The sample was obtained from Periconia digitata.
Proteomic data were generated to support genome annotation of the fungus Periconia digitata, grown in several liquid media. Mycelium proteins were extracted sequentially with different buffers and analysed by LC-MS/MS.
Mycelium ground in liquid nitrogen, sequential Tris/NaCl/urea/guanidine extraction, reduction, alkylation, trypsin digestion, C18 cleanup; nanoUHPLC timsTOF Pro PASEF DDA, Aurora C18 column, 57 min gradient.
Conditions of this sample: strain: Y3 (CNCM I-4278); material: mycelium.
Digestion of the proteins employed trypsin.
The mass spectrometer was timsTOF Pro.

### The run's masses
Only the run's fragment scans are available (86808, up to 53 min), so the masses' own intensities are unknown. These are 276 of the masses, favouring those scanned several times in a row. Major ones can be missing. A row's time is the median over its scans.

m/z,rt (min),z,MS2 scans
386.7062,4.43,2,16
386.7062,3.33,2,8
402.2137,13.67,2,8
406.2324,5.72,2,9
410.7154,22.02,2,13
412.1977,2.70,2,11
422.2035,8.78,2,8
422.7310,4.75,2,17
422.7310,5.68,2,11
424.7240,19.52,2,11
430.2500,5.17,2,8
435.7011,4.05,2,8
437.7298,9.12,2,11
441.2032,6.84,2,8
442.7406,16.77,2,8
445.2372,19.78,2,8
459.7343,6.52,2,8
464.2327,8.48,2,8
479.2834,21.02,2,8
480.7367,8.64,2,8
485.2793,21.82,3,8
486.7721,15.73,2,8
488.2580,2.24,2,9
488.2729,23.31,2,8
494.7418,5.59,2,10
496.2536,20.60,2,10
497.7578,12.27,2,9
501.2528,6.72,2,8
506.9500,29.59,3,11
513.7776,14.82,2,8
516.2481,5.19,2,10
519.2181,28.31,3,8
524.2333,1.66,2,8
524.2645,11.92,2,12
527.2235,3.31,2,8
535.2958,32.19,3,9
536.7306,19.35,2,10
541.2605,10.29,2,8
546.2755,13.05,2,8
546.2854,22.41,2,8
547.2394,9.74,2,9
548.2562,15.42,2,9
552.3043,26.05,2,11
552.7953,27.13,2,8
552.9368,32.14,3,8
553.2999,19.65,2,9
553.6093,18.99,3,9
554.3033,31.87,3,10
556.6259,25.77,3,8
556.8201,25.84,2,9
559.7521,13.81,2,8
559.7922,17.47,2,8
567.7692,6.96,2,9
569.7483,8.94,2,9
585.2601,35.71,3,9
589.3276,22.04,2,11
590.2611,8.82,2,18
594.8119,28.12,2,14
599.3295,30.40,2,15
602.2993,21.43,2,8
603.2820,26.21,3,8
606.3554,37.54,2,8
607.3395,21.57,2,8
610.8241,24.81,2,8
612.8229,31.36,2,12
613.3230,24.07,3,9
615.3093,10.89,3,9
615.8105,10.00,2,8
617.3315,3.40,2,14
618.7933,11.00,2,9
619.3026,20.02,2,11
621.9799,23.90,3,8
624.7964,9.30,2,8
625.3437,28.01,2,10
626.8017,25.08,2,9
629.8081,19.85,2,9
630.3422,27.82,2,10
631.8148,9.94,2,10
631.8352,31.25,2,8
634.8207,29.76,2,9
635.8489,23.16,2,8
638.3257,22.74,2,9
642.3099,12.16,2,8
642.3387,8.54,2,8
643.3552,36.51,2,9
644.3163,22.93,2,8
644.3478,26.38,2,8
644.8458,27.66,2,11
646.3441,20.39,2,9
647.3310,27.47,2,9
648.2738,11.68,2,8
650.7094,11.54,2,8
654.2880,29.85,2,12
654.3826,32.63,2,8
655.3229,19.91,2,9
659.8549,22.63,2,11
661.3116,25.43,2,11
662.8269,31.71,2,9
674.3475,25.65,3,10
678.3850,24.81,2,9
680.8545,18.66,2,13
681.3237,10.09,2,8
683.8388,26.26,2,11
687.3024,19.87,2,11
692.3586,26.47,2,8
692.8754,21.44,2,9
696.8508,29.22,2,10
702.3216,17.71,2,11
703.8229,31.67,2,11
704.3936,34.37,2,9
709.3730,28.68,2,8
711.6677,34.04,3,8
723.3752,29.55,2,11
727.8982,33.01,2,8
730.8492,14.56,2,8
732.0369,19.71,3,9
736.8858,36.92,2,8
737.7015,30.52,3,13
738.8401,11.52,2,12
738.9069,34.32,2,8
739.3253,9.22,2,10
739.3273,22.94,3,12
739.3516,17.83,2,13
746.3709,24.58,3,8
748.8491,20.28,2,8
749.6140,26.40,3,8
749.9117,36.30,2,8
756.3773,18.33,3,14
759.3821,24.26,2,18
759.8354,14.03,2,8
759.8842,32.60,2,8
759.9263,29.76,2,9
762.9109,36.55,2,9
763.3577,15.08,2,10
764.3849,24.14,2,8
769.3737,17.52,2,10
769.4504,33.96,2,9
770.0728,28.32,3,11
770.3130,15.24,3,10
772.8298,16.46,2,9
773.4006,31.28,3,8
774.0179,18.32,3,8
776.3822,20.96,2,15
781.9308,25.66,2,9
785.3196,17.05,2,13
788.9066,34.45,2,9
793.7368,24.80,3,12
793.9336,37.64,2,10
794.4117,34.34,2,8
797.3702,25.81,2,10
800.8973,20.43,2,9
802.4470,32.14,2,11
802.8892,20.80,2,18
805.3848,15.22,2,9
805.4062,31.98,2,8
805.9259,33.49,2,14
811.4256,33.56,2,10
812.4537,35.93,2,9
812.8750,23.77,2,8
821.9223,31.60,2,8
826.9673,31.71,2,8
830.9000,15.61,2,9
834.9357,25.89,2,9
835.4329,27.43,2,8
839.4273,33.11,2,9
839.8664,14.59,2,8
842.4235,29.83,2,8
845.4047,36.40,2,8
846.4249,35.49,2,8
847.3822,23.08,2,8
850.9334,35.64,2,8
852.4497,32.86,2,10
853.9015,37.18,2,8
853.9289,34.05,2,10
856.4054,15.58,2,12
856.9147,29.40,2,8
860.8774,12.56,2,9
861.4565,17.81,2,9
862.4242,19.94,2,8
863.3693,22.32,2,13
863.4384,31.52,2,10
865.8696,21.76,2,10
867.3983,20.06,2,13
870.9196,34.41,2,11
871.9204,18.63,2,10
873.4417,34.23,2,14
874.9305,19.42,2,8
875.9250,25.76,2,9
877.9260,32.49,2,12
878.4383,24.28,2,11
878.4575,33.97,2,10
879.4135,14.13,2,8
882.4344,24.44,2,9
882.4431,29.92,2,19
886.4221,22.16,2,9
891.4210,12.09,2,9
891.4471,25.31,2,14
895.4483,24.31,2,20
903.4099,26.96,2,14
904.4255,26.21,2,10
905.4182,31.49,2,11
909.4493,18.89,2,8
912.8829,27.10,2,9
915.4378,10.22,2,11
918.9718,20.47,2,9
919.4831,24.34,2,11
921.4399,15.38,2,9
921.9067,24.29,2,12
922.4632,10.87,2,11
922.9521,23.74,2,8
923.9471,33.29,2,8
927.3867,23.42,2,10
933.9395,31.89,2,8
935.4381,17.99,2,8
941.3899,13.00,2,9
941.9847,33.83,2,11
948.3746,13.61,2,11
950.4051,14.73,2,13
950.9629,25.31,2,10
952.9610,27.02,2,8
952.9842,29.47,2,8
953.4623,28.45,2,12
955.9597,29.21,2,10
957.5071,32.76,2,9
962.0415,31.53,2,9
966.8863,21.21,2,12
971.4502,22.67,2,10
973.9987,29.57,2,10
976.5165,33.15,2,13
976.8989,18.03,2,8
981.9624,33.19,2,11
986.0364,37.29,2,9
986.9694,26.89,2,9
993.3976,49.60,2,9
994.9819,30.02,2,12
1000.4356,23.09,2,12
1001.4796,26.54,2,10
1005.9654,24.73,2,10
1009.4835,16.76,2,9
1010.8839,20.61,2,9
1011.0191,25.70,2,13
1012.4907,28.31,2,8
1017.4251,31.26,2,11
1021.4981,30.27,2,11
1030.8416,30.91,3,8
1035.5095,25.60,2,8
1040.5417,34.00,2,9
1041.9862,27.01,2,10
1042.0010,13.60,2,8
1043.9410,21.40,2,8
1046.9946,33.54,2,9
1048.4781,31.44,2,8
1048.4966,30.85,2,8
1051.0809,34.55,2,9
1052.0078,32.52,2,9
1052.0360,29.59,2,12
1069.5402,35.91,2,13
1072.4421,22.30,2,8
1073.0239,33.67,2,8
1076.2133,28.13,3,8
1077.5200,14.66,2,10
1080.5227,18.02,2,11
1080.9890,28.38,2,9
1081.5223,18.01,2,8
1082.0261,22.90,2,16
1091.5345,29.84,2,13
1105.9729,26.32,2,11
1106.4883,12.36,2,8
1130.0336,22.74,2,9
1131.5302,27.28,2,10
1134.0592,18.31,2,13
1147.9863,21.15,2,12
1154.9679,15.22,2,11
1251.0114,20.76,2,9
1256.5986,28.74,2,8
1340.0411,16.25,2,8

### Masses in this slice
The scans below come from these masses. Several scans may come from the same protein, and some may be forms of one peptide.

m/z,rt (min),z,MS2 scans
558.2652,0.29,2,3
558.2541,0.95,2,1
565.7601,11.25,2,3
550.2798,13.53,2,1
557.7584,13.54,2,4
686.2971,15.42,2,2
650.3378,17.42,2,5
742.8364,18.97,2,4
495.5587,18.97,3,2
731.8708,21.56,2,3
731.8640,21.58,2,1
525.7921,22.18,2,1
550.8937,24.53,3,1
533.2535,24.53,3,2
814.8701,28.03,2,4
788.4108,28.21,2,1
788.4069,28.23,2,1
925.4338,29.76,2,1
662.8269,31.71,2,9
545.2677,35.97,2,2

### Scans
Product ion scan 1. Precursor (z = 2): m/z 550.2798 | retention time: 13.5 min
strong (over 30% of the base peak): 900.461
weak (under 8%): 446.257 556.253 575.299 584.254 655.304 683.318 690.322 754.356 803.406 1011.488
Possible sequences:
#1 AQPLDEEVAK | confident, 99%
Source protein: Elongation factor 2 (PDIGIT_LOCUS278, A0A9W4XJB9)
Fragment ions:
  446.26 y4
  575.30 y5
  584.25 internal-PLDEE
  683.32 internal-PLDEEV
  690.32 y6
  803.41 y7
  900.46 y8
  1011.49 y9-17

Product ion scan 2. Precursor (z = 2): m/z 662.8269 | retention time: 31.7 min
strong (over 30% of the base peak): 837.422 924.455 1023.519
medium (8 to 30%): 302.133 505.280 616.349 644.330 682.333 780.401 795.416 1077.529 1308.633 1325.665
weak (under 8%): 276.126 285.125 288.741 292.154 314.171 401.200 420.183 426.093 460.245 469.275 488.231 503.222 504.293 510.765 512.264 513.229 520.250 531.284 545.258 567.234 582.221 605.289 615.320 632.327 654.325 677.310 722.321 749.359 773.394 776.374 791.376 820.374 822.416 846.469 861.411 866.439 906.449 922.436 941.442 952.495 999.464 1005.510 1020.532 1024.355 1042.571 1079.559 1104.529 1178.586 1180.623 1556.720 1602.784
Possible sequences:
#1 DSVVSGFQWATK | probable, 90%
Source protein: Elongation factor 2 (PDIGIT_LOCUS278, A0A9W4XJB9)
Fragment ions:
  302.13 b3
  401.20 b4
  420.18 internal-SGFQ
  488.23 b5
  505.28 y4
  512.26 y9^2+
  545.26 b6
  615.32 y5-18
  780.40 y6
  820.37 b8
  837.42 y7
  906.45 y8-18
  924.46 y8
  1005.51 y9-18
  1023.52 y9

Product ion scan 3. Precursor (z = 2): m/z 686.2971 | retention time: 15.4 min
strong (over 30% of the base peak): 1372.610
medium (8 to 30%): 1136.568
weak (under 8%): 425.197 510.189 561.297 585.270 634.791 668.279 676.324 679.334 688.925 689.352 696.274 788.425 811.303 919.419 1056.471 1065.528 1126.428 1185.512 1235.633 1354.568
Possible sequences:
#1 ADEHGWDVTDAR | confident, 99%
Source protein: Elongation factor 2 (PDIGIT_LOCUS278, A0A9W4XJB9)
Fragment ions:
  510.19 b5
  561.30 y5
  676.32 y6
  696.27 b6
  811.30 b7
  919.42 y8
  1056.47 y9
  1126.43 b10
  1185.51 y10

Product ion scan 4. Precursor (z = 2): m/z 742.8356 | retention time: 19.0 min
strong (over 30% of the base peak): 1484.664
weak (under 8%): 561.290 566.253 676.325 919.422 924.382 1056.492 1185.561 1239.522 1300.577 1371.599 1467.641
Against scan 3, this peptide measures about 113.08 Da heavier. Recurring here: that scan's y5, y6, y8 and y9. Moved by the same mass: that scan's b7 to 924.38 (b8 here), b10 to 1239.52 (b11 here).
Possible sequences:
#1 LADEHGWDVTDAR | confident, 99%
Source protein: Elongation factor 2 (PDIGIT_LOCUS278, A0A9W4XJB9)
Fragment ions:
  561.29 y5
  566.25 b5
  676.33 y6
  919.42 y8
  924.38 b8
  1056.49 y9
  1239.52 b11
  1300.58 y11
  1371.60 y12
  1484.66 precursor

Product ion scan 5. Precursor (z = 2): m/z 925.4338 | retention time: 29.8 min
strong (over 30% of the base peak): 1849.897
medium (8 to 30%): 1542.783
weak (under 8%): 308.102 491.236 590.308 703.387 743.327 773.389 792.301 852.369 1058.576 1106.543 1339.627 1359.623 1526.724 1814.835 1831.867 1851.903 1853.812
Possible sequences:
#1 C[Carbamidomethyl]FGPDTNGANLLVDQTK | probable, 90%
Source protein: Elongation factor 2 (PDIGIT_LOCUS278, A0A9W4XJB9)
Fragment ions:
  308.10 b2
  491.24 y4
  590.31 y5
  703.39 y6
  792.30 b7
  1058.58 y10
  1359.62 b13
  1542.78 y15

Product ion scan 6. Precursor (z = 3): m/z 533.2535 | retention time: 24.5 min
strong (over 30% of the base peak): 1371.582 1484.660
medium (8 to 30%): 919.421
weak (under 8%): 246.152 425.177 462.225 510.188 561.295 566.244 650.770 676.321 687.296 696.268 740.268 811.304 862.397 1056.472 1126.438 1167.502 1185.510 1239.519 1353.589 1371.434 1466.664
Compared with scan 4, the neutral mass is about 113.08 Da heavier. Recurring here: scan 4's y5, y6, y8, y9 and y12.
Possible sequences:
#1 ILADEHGWDVTDAR | confident, 99%
Source protein: Elongation factor 2 (PDIGIT_LOCUS278, A0A9W4XJB9)
Fragment ions:
  246.15 y2
  462.23 y4
  561.30 y5
  650.77 y11^2+
  676.32 y6
  862.40 y7
  919.42 y8
  1056.47 y9
  1167.50 y10-18
  1185.51 y10
  1353.59 y12-18
  1371.58 y12
  1466.66 y13-18
  1484.66 y13

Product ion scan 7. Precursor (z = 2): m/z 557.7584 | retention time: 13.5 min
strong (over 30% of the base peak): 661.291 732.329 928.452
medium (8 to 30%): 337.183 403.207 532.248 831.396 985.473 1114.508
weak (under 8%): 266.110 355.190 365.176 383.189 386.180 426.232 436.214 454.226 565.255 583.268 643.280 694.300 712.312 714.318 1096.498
Possible sequences:
#1 EGPVAEEPMR | confident, 99%
Source protein: Elongation factor 2 (PDIGIT_LOCUS278, A0A9W4XJB9)
Fragment ions:
  266.11 b3-18
  365.18 b4-18
  383.19 b4
  386.18 y3-17
  403.21 y3
  426.23 a5
  436.21 b5-18
  454.23 b5
  532.25 y4
  565.26 b6-18
  583.27 b6
  643.28 y5-18
  661.29 y5
  694.30 b7-18
  712.31 b7
  714.32 y6-18
  732.33 y6
  831.40 y7
  928.45 y8
  985.47 y9
  1114.51 precursor

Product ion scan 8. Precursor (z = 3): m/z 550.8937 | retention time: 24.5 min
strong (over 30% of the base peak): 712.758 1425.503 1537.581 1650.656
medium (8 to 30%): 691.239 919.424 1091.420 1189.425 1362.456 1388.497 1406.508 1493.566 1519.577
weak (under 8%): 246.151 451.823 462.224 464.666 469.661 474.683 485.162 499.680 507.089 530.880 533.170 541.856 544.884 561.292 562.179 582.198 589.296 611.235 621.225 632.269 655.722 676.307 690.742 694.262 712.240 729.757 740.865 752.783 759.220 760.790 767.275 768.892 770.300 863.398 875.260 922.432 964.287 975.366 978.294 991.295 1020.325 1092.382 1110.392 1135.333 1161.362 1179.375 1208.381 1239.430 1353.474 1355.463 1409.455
Relative to scan 6, the neutral mass is about 52.92 Da heavier. Shared peaks include that scan's y4, y5 and y8. Shifted by that mass: that scan's y13 to 1537.58.
Possible sequences:
#1 ILADEHGWDVTDAR + an iron(III) ion in place of three protons (+52.911 Da) (site open) | probable, 90%
Source protein: Elongation factor 2 (PDIGIT_LOCUS278, A0A9W4XJB9)
Fragment ions:
  451.82 y11^3+
  462.22 y4
  544.88 precursor-18^3+
  561.29 y5
  694.26 b12-18^2+
  712.76 y12^2+
  760.79 y13-17^2+
  919.42 y8
  975.37 b8
  1189.43 b10
  1353.47 y11
  1406.51 y12-18
  1519.58 y13-18
  1537.58 y13
  1650.66 precursor

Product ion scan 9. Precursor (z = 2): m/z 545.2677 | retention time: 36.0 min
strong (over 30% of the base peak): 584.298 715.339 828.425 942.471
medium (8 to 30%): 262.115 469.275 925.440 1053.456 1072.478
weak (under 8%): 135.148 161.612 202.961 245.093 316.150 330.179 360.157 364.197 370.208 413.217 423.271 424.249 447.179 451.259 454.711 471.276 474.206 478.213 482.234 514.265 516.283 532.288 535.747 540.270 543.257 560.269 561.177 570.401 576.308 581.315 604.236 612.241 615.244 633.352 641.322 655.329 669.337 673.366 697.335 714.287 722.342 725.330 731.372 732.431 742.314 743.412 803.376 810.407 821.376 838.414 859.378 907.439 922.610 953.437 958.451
Possible sequences:
#1 FNIMDVTLH | confident, 99%
Source protein: Elongation factor 2 (PDIGIT_LOCUS278, A0A9W4XJB9)
Fragment ions:
  245.09 b2-17
  262.12 b2
  316.15 internal-DVT
  360.16 internal-IMD
  370.21 y3
  451.26 y4-18
  469.28 y4
  584.30 y5
  604.24 b5-17
  697.34 y6-18
  715.34 y6
  803.38 b7-18
  810.41 y7-18
  821.38 b7
  828.43 y7
  925.44 y8-17
  942.47 y8

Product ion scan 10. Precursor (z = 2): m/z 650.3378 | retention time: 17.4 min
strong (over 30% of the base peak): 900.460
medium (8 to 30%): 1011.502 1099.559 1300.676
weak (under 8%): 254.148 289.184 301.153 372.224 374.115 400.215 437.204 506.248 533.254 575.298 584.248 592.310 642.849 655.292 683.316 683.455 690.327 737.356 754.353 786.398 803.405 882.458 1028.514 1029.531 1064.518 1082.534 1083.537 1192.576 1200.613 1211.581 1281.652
Compared with scan 1, this peptide measures about 200.12 Da heavier. The peaks in common include scan 1's y5, y6, y7 and y8.
Possible sequences:
#1 VTAQPLDEEVAK | confident, 99%
Source protein: Elongation factor 2 (PDIGIT_LOCUS278, A0A9W4XJB9)
Fragment ions:
  254.15 b3-18
  372.22 a4
  374.12 internal-DEE
  400.22 b4
  506.25 y9-17^2+
  575.30 y5
  584.25 internal-PLDEE
  683.32 internal-PLDEEV
  690.33 y6
  786.40 y7-17
  803.41 y7
  882.46 y8-18
  900.46 y8
  1011.50 y9-17
  1028.51 y9
  1064.52 b10-18
  1082.53 b10
  1099.56 y10
  1200.61 y11

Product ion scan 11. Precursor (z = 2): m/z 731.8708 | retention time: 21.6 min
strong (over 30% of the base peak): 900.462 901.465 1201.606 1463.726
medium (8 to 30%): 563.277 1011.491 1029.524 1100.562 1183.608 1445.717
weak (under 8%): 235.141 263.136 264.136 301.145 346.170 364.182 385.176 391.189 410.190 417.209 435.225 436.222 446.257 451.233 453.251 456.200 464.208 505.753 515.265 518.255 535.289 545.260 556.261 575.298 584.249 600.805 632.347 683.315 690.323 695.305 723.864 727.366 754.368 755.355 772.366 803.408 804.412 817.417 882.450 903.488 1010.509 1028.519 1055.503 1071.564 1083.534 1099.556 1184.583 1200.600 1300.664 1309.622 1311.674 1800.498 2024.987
Compared with scan 10, the neutral mass is about 163.07 Da heavier. Shared peaks include that scan's y5, y6, y7, y8, y9, y10 and y11. Shifted by that mass: that scan's b4 to 563.28 (b5 here).
Possible sequences:
#1 YVTAQPLDEEVAK | confident, 99%
Source protein: Elongation factor 2 (PDIGIT_LOCUS278, A0A9W4XJB9)
Fragment ions:
  235.14 a2
  263.14 b2
  346.17 b3-18
  364.18 b3
  417.21 b4-18
  435.23 b4
  446.26 y4
  505.75 y9-18^2+
  545.26 b5-18
  563.28 b5
  575.30 y5
  584.25 internal-PLDEE
  600.81 y11^2+
  683.32 internal-PLDEEV
  690.32 y6
  803.41 y7
  882.45 y8-18
  900.46 y8
  1010.51 y9-18
  1011.49 y9-17
  1028.52 y9
  1099.56 y10
  1200.60 y11

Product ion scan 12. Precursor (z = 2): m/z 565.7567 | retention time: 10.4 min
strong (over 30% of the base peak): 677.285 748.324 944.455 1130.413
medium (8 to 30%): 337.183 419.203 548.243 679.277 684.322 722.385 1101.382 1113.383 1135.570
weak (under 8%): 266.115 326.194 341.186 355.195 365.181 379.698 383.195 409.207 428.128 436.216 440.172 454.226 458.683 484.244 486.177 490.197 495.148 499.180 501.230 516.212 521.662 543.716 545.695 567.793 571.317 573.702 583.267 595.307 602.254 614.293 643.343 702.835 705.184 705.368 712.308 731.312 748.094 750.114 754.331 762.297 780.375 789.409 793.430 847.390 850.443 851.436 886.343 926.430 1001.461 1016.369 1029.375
Relative to scan 7, this peptide measures about 16.00 Da heavier. Recurring here: scan 7's b5, b6 and b7. Shifted by that mass: that scan's y3 to 419.20, y4 to 548.24, y5 to 677.29, y6 to 748.32, y7 to 847.39.
Possible sequences:
#1 EGPVAEEPM[Oxidation]R | confident, 99%
Source protein: Elongation factor 2 (PDIGIT_LOCUS278, A0A9W4XJB9)
Fragment ions:
  266.12 b3-18
  365.18 b4-18
  419.20 y3
  436.22 b5-18
  454.23 b5
  484.24 y4-64
  501.23 y9^2+
  548.24 y4
  583.27 b6
  677.29 y5
  684.32 y6-64
  712.31 b7
  748.32 y6
  847.39 y7
  926.43 y8-18
  1001.46 y9

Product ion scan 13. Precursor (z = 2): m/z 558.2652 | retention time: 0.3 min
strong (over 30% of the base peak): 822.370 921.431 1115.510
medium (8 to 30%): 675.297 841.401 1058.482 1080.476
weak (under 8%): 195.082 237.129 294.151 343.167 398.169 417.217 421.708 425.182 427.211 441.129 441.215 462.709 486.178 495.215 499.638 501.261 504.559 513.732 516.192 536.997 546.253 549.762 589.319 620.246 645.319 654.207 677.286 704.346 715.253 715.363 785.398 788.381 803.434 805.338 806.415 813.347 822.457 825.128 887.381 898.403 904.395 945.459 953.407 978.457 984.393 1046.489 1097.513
Possible sequences:
#1 GHVFEENQR | confident, 99%
Source protein: Elongation factor 2 (PDIGIT_LOCUS278, A0A9W4XJB9)
Fragment ions:
  195.08 b2
  294.15 b3
  398.17 b7-18^2+
  417.22 y3
  441.22 b4
  546.25 y4
  549.76 precursor-17^2+
  675.30 y5
  805.34 y6-17
  813.35 b7
  822.37 y6
  904.40 y7-17
  921.43 y7
  1058.48 y8
  1115.51 precursor

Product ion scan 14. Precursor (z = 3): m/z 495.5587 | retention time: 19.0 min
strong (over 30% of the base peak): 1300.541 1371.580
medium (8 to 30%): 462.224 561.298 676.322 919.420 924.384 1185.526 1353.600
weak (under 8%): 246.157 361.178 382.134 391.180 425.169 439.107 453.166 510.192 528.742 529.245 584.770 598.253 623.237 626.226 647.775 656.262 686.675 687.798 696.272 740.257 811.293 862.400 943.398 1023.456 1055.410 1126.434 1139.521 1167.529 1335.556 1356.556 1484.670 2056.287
The same neutral mass as scan 4, in a different charge state and at about the same time. Shared peaks include scan 4's b8, y5, y6, y8 and y12.
Possible sequences:
#1 LADEHGWDVTDAR | confident, 99%
Source protein: Elongation factor 2 (PDIGIT_LOCUS278, A0A9W4XJB9)
Fragment ions:
  246.16 y2
  361.18 y3
  382.13 internal-DEH
  462.22 y4
  528.74 y9^2+
  561.30 y5
  676.32 y6
  862.40 y7
  919.42 y8
  924.38 b8
  1023.46 b9
  1167.53 y10-18
  1185.53 y10
  1300.54 y11
  1353.60 y12-18
  1371.58 y12
  1484.67 precursor

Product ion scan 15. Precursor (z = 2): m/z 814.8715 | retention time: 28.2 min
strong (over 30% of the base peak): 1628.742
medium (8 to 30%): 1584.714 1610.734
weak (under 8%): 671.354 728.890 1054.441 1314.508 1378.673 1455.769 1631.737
Possible sequences: none found

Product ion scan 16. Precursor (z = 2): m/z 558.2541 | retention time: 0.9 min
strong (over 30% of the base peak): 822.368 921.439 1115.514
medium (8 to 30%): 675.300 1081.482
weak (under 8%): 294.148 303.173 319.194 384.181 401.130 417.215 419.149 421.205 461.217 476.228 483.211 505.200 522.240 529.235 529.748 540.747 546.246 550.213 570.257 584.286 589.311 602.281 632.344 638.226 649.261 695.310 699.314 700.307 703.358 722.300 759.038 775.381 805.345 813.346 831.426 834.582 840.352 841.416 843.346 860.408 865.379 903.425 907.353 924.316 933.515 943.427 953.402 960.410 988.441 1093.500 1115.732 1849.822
Same precursor as scan 13. Recurring here: scan 13's b3, b7, y3, y5, y6 and y7.
Possible sequences:
#1 GHVFEENQR | probable, 90%
Source protein: Elongation factor 2 (PDIGIT_LOCUS278, A0A9W4XJB9)
Fragment ions:
  294.15 b3
  303.17 y2
  417.22 y3
  461.22 y7^2+
  529.24 y4-17
  529.75 y8^2+
  570.26 b5
  675.30 y5
  699.31 b6
  805.35 y6-17
  813.35 b7
  822.37 y6
  903.43 y7-18
  921.44 y7
  1115.51 precursor

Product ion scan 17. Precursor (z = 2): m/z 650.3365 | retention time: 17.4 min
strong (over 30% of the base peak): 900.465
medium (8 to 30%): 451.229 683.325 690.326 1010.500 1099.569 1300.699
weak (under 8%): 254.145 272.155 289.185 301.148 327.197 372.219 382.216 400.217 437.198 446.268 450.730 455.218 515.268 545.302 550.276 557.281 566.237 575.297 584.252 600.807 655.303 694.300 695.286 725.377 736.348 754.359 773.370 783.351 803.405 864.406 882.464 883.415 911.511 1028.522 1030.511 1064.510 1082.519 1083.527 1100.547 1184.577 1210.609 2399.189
Same precursor as scan 10 and at about the same time. Shared peaks include that scan's b4, b10, y5, y6, y7, y8, y9 and y10.
Possible sequences:
#1 VTAQPLDEEVAK | confident, 99%
Source protein: Elongation factor 2 (PDIGIT_LOCUS278, A0A9W4XJB9)
Fragment ions:
  254.15 b3-18
  272.16 b3
  301.15 internal-TAQ
  372.22 a4
  382.22 b4-18
  400.22 b4
  446.27 y4
  450.73 y8^2+
  550.28 y10^2+
  557.28 y5-18
  575.30 y5
  584.25 internal-PLDEE
  600.81 y11^2+
  683.33 internal-PLDEEV
  690.33 y6
  725.38 b7
  803.41 y7
  882.46 y8-18
  900.47 y8
  1010.50 y9-18
  1028.52 y9
  1064.51 b10-18
  1082.52 b10
  1083.53 b10 iso1
  1099.57 y10

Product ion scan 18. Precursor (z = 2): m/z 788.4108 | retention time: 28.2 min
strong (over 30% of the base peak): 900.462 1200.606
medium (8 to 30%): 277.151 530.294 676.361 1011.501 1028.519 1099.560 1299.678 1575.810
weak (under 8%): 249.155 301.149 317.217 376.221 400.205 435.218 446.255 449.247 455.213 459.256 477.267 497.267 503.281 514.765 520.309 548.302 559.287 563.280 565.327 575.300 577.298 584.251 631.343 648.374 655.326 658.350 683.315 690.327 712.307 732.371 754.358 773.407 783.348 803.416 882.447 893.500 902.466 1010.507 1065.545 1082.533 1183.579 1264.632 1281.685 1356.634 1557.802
Against scan 11, the neutral mass is about 113.08 Da heavier. Shared peaks include that scan's y4, y5, y6, y7, y8, y9, y10 and y11. Shifted by that mass: that scan's b2 to 376.22 (b3 here), b3 to 477.27 (b4 here), b4 to 548.30 (b5 here), b5 to 676.36 (b6 here).
Possible sequences:
#1 LYVTAQPLDEEVAK | confident, 99%
Source protein: Elongation factor 2 (PDIGIT_LOCUS278, A0A9W4XJB9)
Fragment ions:
  249.16 a2
  277.15 b2
  301.15 internal-TAQ
  317.22 y3
  376.22 b3
  435.22 internal-YVTA
  446.26 y4
  455.21 internal-PLDE
  459.26 b4-18
  477.27 b4
  514.77 y9^2+
  520.31 a5
  530.29 b5-18
  548.30 b5
  575.30 y5
  584.25 internal-PLDEE
  658.35 b6-18
  676.36 b6
  690.33 y6
  773.41 b7
  803.42 y7
  882.45 y8-18
  900.46 y8
  1010.51 y9-18
  1011.50 y9-17
  1028.52 y9
  1082.53 y10-17
  1099.56 y10
  1183.58 y11-17
  1200.61 y11
  1299.68 y12
  1575.81 precursor

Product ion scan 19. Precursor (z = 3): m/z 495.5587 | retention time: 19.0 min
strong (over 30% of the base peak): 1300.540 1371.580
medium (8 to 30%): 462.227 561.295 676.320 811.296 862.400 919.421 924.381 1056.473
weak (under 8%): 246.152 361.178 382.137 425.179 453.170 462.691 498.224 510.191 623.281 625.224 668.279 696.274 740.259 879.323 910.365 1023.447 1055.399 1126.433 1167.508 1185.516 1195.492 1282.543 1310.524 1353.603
Same precursor as scan 14 and at about the same time. Shared peaks include scan 14's y4, y5, y6, y7, y8, y10, y11 and y12.
Possible sequences:
#1 LADEHGWDVTDAR | confident, 99%
Source protein: Elongation factor 2 (PDIGIT_LOCUS278, A0A9W4XJB9)
Fragment ions:
  246.15 y2
  361.18 y3
  453.17 internal-ADEH
  462.23 y4
  462.69 b8^2+
  561.30 y5
  623.28 b6
  676.32 y6
  862.40 y7
  919.42 y8
  924.38 b8
  1023.45 b9
  1056.47 y9
  1167.51 y10-18
  1185.52 y10
  1282.54 y11-18
  1300.54 y11
  1371.58 y12

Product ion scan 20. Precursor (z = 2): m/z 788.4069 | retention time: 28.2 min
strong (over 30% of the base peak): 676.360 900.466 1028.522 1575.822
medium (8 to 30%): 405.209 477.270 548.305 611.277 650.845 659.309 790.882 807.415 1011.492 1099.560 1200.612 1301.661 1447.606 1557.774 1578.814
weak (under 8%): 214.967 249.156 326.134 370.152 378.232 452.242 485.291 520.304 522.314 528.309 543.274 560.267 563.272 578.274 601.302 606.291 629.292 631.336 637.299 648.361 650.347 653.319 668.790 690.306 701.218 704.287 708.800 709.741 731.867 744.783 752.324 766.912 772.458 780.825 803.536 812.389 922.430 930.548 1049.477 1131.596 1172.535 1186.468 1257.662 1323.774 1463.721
Same precursor as scan 18 and at about the same time. The peaks in common include scan 18's b4, b5, b6, y8, y9, y10 and y11.
Possible sequences:
#1 LYVTAQPLDEEVAK | probable, 90%
Source protein: Elongation factor 2 (PDIGIT_LOCUS278, A0A9W4XJB9)
Fragment ions:
  249.16 a2
  477.27 b4
  548.31 b5
  650.35 y12^2+
  676.36 b6
  731.87 y13^2+
  900.47 y8
  1011.49 y9-17
  1028.52 y9
  1099.56 y10
  1200.61 y11
  1575.82 precursor

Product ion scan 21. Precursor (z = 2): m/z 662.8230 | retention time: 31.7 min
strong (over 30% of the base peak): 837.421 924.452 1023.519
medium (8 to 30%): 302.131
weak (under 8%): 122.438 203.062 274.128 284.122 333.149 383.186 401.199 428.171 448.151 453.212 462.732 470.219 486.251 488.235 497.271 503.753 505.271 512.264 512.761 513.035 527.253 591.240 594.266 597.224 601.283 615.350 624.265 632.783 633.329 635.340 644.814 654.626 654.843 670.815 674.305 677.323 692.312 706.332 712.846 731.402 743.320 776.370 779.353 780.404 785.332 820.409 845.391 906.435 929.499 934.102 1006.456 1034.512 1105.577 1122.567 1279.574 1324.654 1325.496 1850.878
Same precursor as scan 2 and at about the same time. Recurring here: scan 2's b4, b5, y4, y6, y7, y8, y9 and y9^2+.
Possible sequences:
#1 DSVVSGFQWATK | confident, 99%
Source protein: Elongation factor 2 (PDIGIT_LOCUS278, A0A9W4XJB9)
Fragment ions:
  203.06 b2
  284.12 b3-18
  302.13 b3
  383.19 b4-18
  401.20 b4
  462.73 y8^2+
  470.22 b5-18
  488.24 b5
  503.75 y9-17^2+
  505.27 y4
  512.26 y9^2+
  527.25 b6-18
  633.33 y5
  674.31 b7-18
  692.31 b7
  780.40 y6
  820.41 y7-17
  837.42 y7
  906.44 y8-18
  924.45 y8
  1006.46 b9
  1023.52 y9
  1105.58 y10-17
  1122.57 y10

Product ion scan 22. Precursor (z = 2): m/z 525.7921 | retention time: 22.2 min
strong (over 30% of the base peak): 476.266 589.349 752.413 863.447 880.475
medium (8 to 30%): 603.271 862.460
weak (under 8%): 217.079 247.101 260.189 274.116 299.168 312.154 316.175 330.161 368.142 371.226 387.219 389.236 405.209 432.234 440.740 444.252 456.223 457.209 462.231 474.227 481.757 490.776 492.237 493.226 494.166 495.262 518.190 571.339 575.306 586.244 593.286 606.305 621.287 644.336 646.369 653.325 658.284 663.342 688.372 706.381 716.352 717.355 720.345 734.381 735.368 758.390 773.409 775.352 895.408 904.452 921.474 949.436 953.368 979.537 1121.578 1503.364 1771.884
Possible sequences:
#1 AVQYLSEIK | confident, 99%
Source protein: Elongation factor 2 (PDIGIT_LOCUS278, A0A9W4XJB9)
Fragment ions:
  217.08 internal-SE
  299.17 b3
  312.15 internal-LSE-18
  330.16 internal-LSE
  371.23 y3-18
  389.24 y3
  405.21 internal-QYL
  440.74 y7^2+
  462.23 b4
  476.27 y4
  481.76 y8-17^2+
  492.24 internal-QYLS
  493.23 internal-YLSE
  571.34 y5-18
  575.31 b5
  589.35 y5
  644.34 b6-18
  752.41 y6
  862.46 y7-18
  863.45 y7-17
  880.48 y7
  979.54 y8

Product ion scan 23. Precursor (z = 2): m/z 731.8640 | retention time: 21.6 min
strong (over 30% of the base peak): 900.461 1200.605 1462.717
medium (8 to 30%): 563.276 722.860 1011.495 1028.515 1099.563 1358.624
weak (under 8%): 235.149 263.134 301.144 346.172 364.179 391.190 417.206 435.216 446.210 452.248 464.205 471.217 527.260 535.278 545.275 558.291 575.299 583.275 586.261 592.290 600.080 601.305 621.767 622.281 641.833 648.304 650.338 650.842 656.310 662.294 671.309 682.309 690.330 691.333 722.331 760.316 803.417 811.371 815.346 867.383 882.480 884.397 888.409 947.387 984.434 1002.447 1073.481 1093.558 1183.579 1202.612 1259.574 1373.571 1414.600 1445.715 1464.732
The same precursor as scan 11 and at about the same time. Recurring here: scan 11's b5, y5, y6, y7, y8, y9, y10 and y11.
Possible sequences:
#1 YVTAQPLDEEVAK | confident, 99%
Source protein: Elongation factor 2 (PDIGIT_LOCUS278, A0A9W4XJB9)
Fragment ions:
  263.13 b2
  346.17 b3-18
  364.18 b3
  417.21 b4-18
  435.22 b4
  545.28 b5-18
  563.28 b5
  575.30 y5
  592.29 y11-17^2+
  641.83 y12-17^2+
  650.34 y12^2+
  690.33 y6
  722.86 precursor-18^2+
  803.42 y7
  900.46 y8
  1011.50 y9-17
  1028.52 y9
  1099.56 y10
  1183.58 y11-17
  1200.61 y11

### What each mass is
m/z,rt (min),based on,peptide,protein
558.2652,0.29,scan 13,GHVFEENQR,Elongation factor 2 (A0A9W4XJB9)
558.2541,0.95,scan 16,GHVFEENQR,Elongation factor 2 (A0A9W4XJB9)
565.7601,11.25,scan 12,EGPVAEEPM[Oxidation]R,Elongation factor 2 (A0A9W4XJB9)
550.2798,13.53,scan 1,AQPLDEEVAK,Elongation factor 2 (A0A9W4XJB9)
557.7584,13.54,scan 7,EGPVAEEPMR,Elongation factor 2 (A0A9W4XJB9)
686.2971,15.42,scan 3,ADEHGWDVTDAR,Elongation factor 2 (A0A9W4XJB9)
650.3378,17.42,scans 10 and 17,VTAQPLDEEVAK,Elongation factor 2 (A0A9W4XJB9)
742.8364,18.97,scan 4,LADEHGWDVTDAR,Elongation factor 2 (A0A9W4XJB9)
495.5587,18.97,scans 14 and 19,LADEHGWDVTDAR,Elongation factor 2 (A0A9W4XJB9)
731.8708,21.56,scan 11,YVTAQPLDEEVAK,Elongation factor 2 (A0A9W4XJB9)
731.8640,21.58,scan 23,YVTAQPLDEEVAK,Elongation factor 2 (A0A9W4XJB9)
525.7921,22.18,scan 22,AVQYLSEIK,Elongation factor 2 (A0A9W4XJB9)
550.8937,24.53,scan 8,"ILADEHGWDVTDAR, carrying an iron(III) ion in place of three protons (+52.911 Da) at an undetermined site",Elongation factor 2 (A0A9W4XJB9)
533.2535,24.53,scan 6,ILADEHGWDVTDAR,Elongation factor 2 (A0A9W4XJB9)
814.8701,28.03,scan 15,unknown,-
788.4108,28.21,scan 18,LYVTAQPLDEEVAK,Elongation factor 2 (A0A9W4XJB9)
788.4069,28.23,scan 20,LYVTAQPLDEEVAK,Elongation factor 2 (A0A9W4XJB9)
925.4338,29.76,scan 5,C[Carbamidomethyl]FGPDTNGANLLVDQTK,Elongation factor 2 (A0A9W4XJB9)
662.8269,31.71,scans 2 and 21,DSVVSGFQWATK,Elongation factor 2 (A0A9W4XJB9)
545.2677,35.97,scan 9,FNIMDVTLH,Elongation factor 2 (A0A9W4XJB9)

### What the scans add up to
- Scans 1, 2, 3, 4, 5, 6, 7, 8, 9, 10, 11, 12, 13, 14, 16, 17, 18, 19, 20, 21, 22 and 23: 13 peptides of Elongation factor 2 (PDIGIT_LOCUS278, A0A9W4XJB9). These scans cover residues 586-599, 618-631, 635-682, 686-694 and 752-760 of its 843 residues.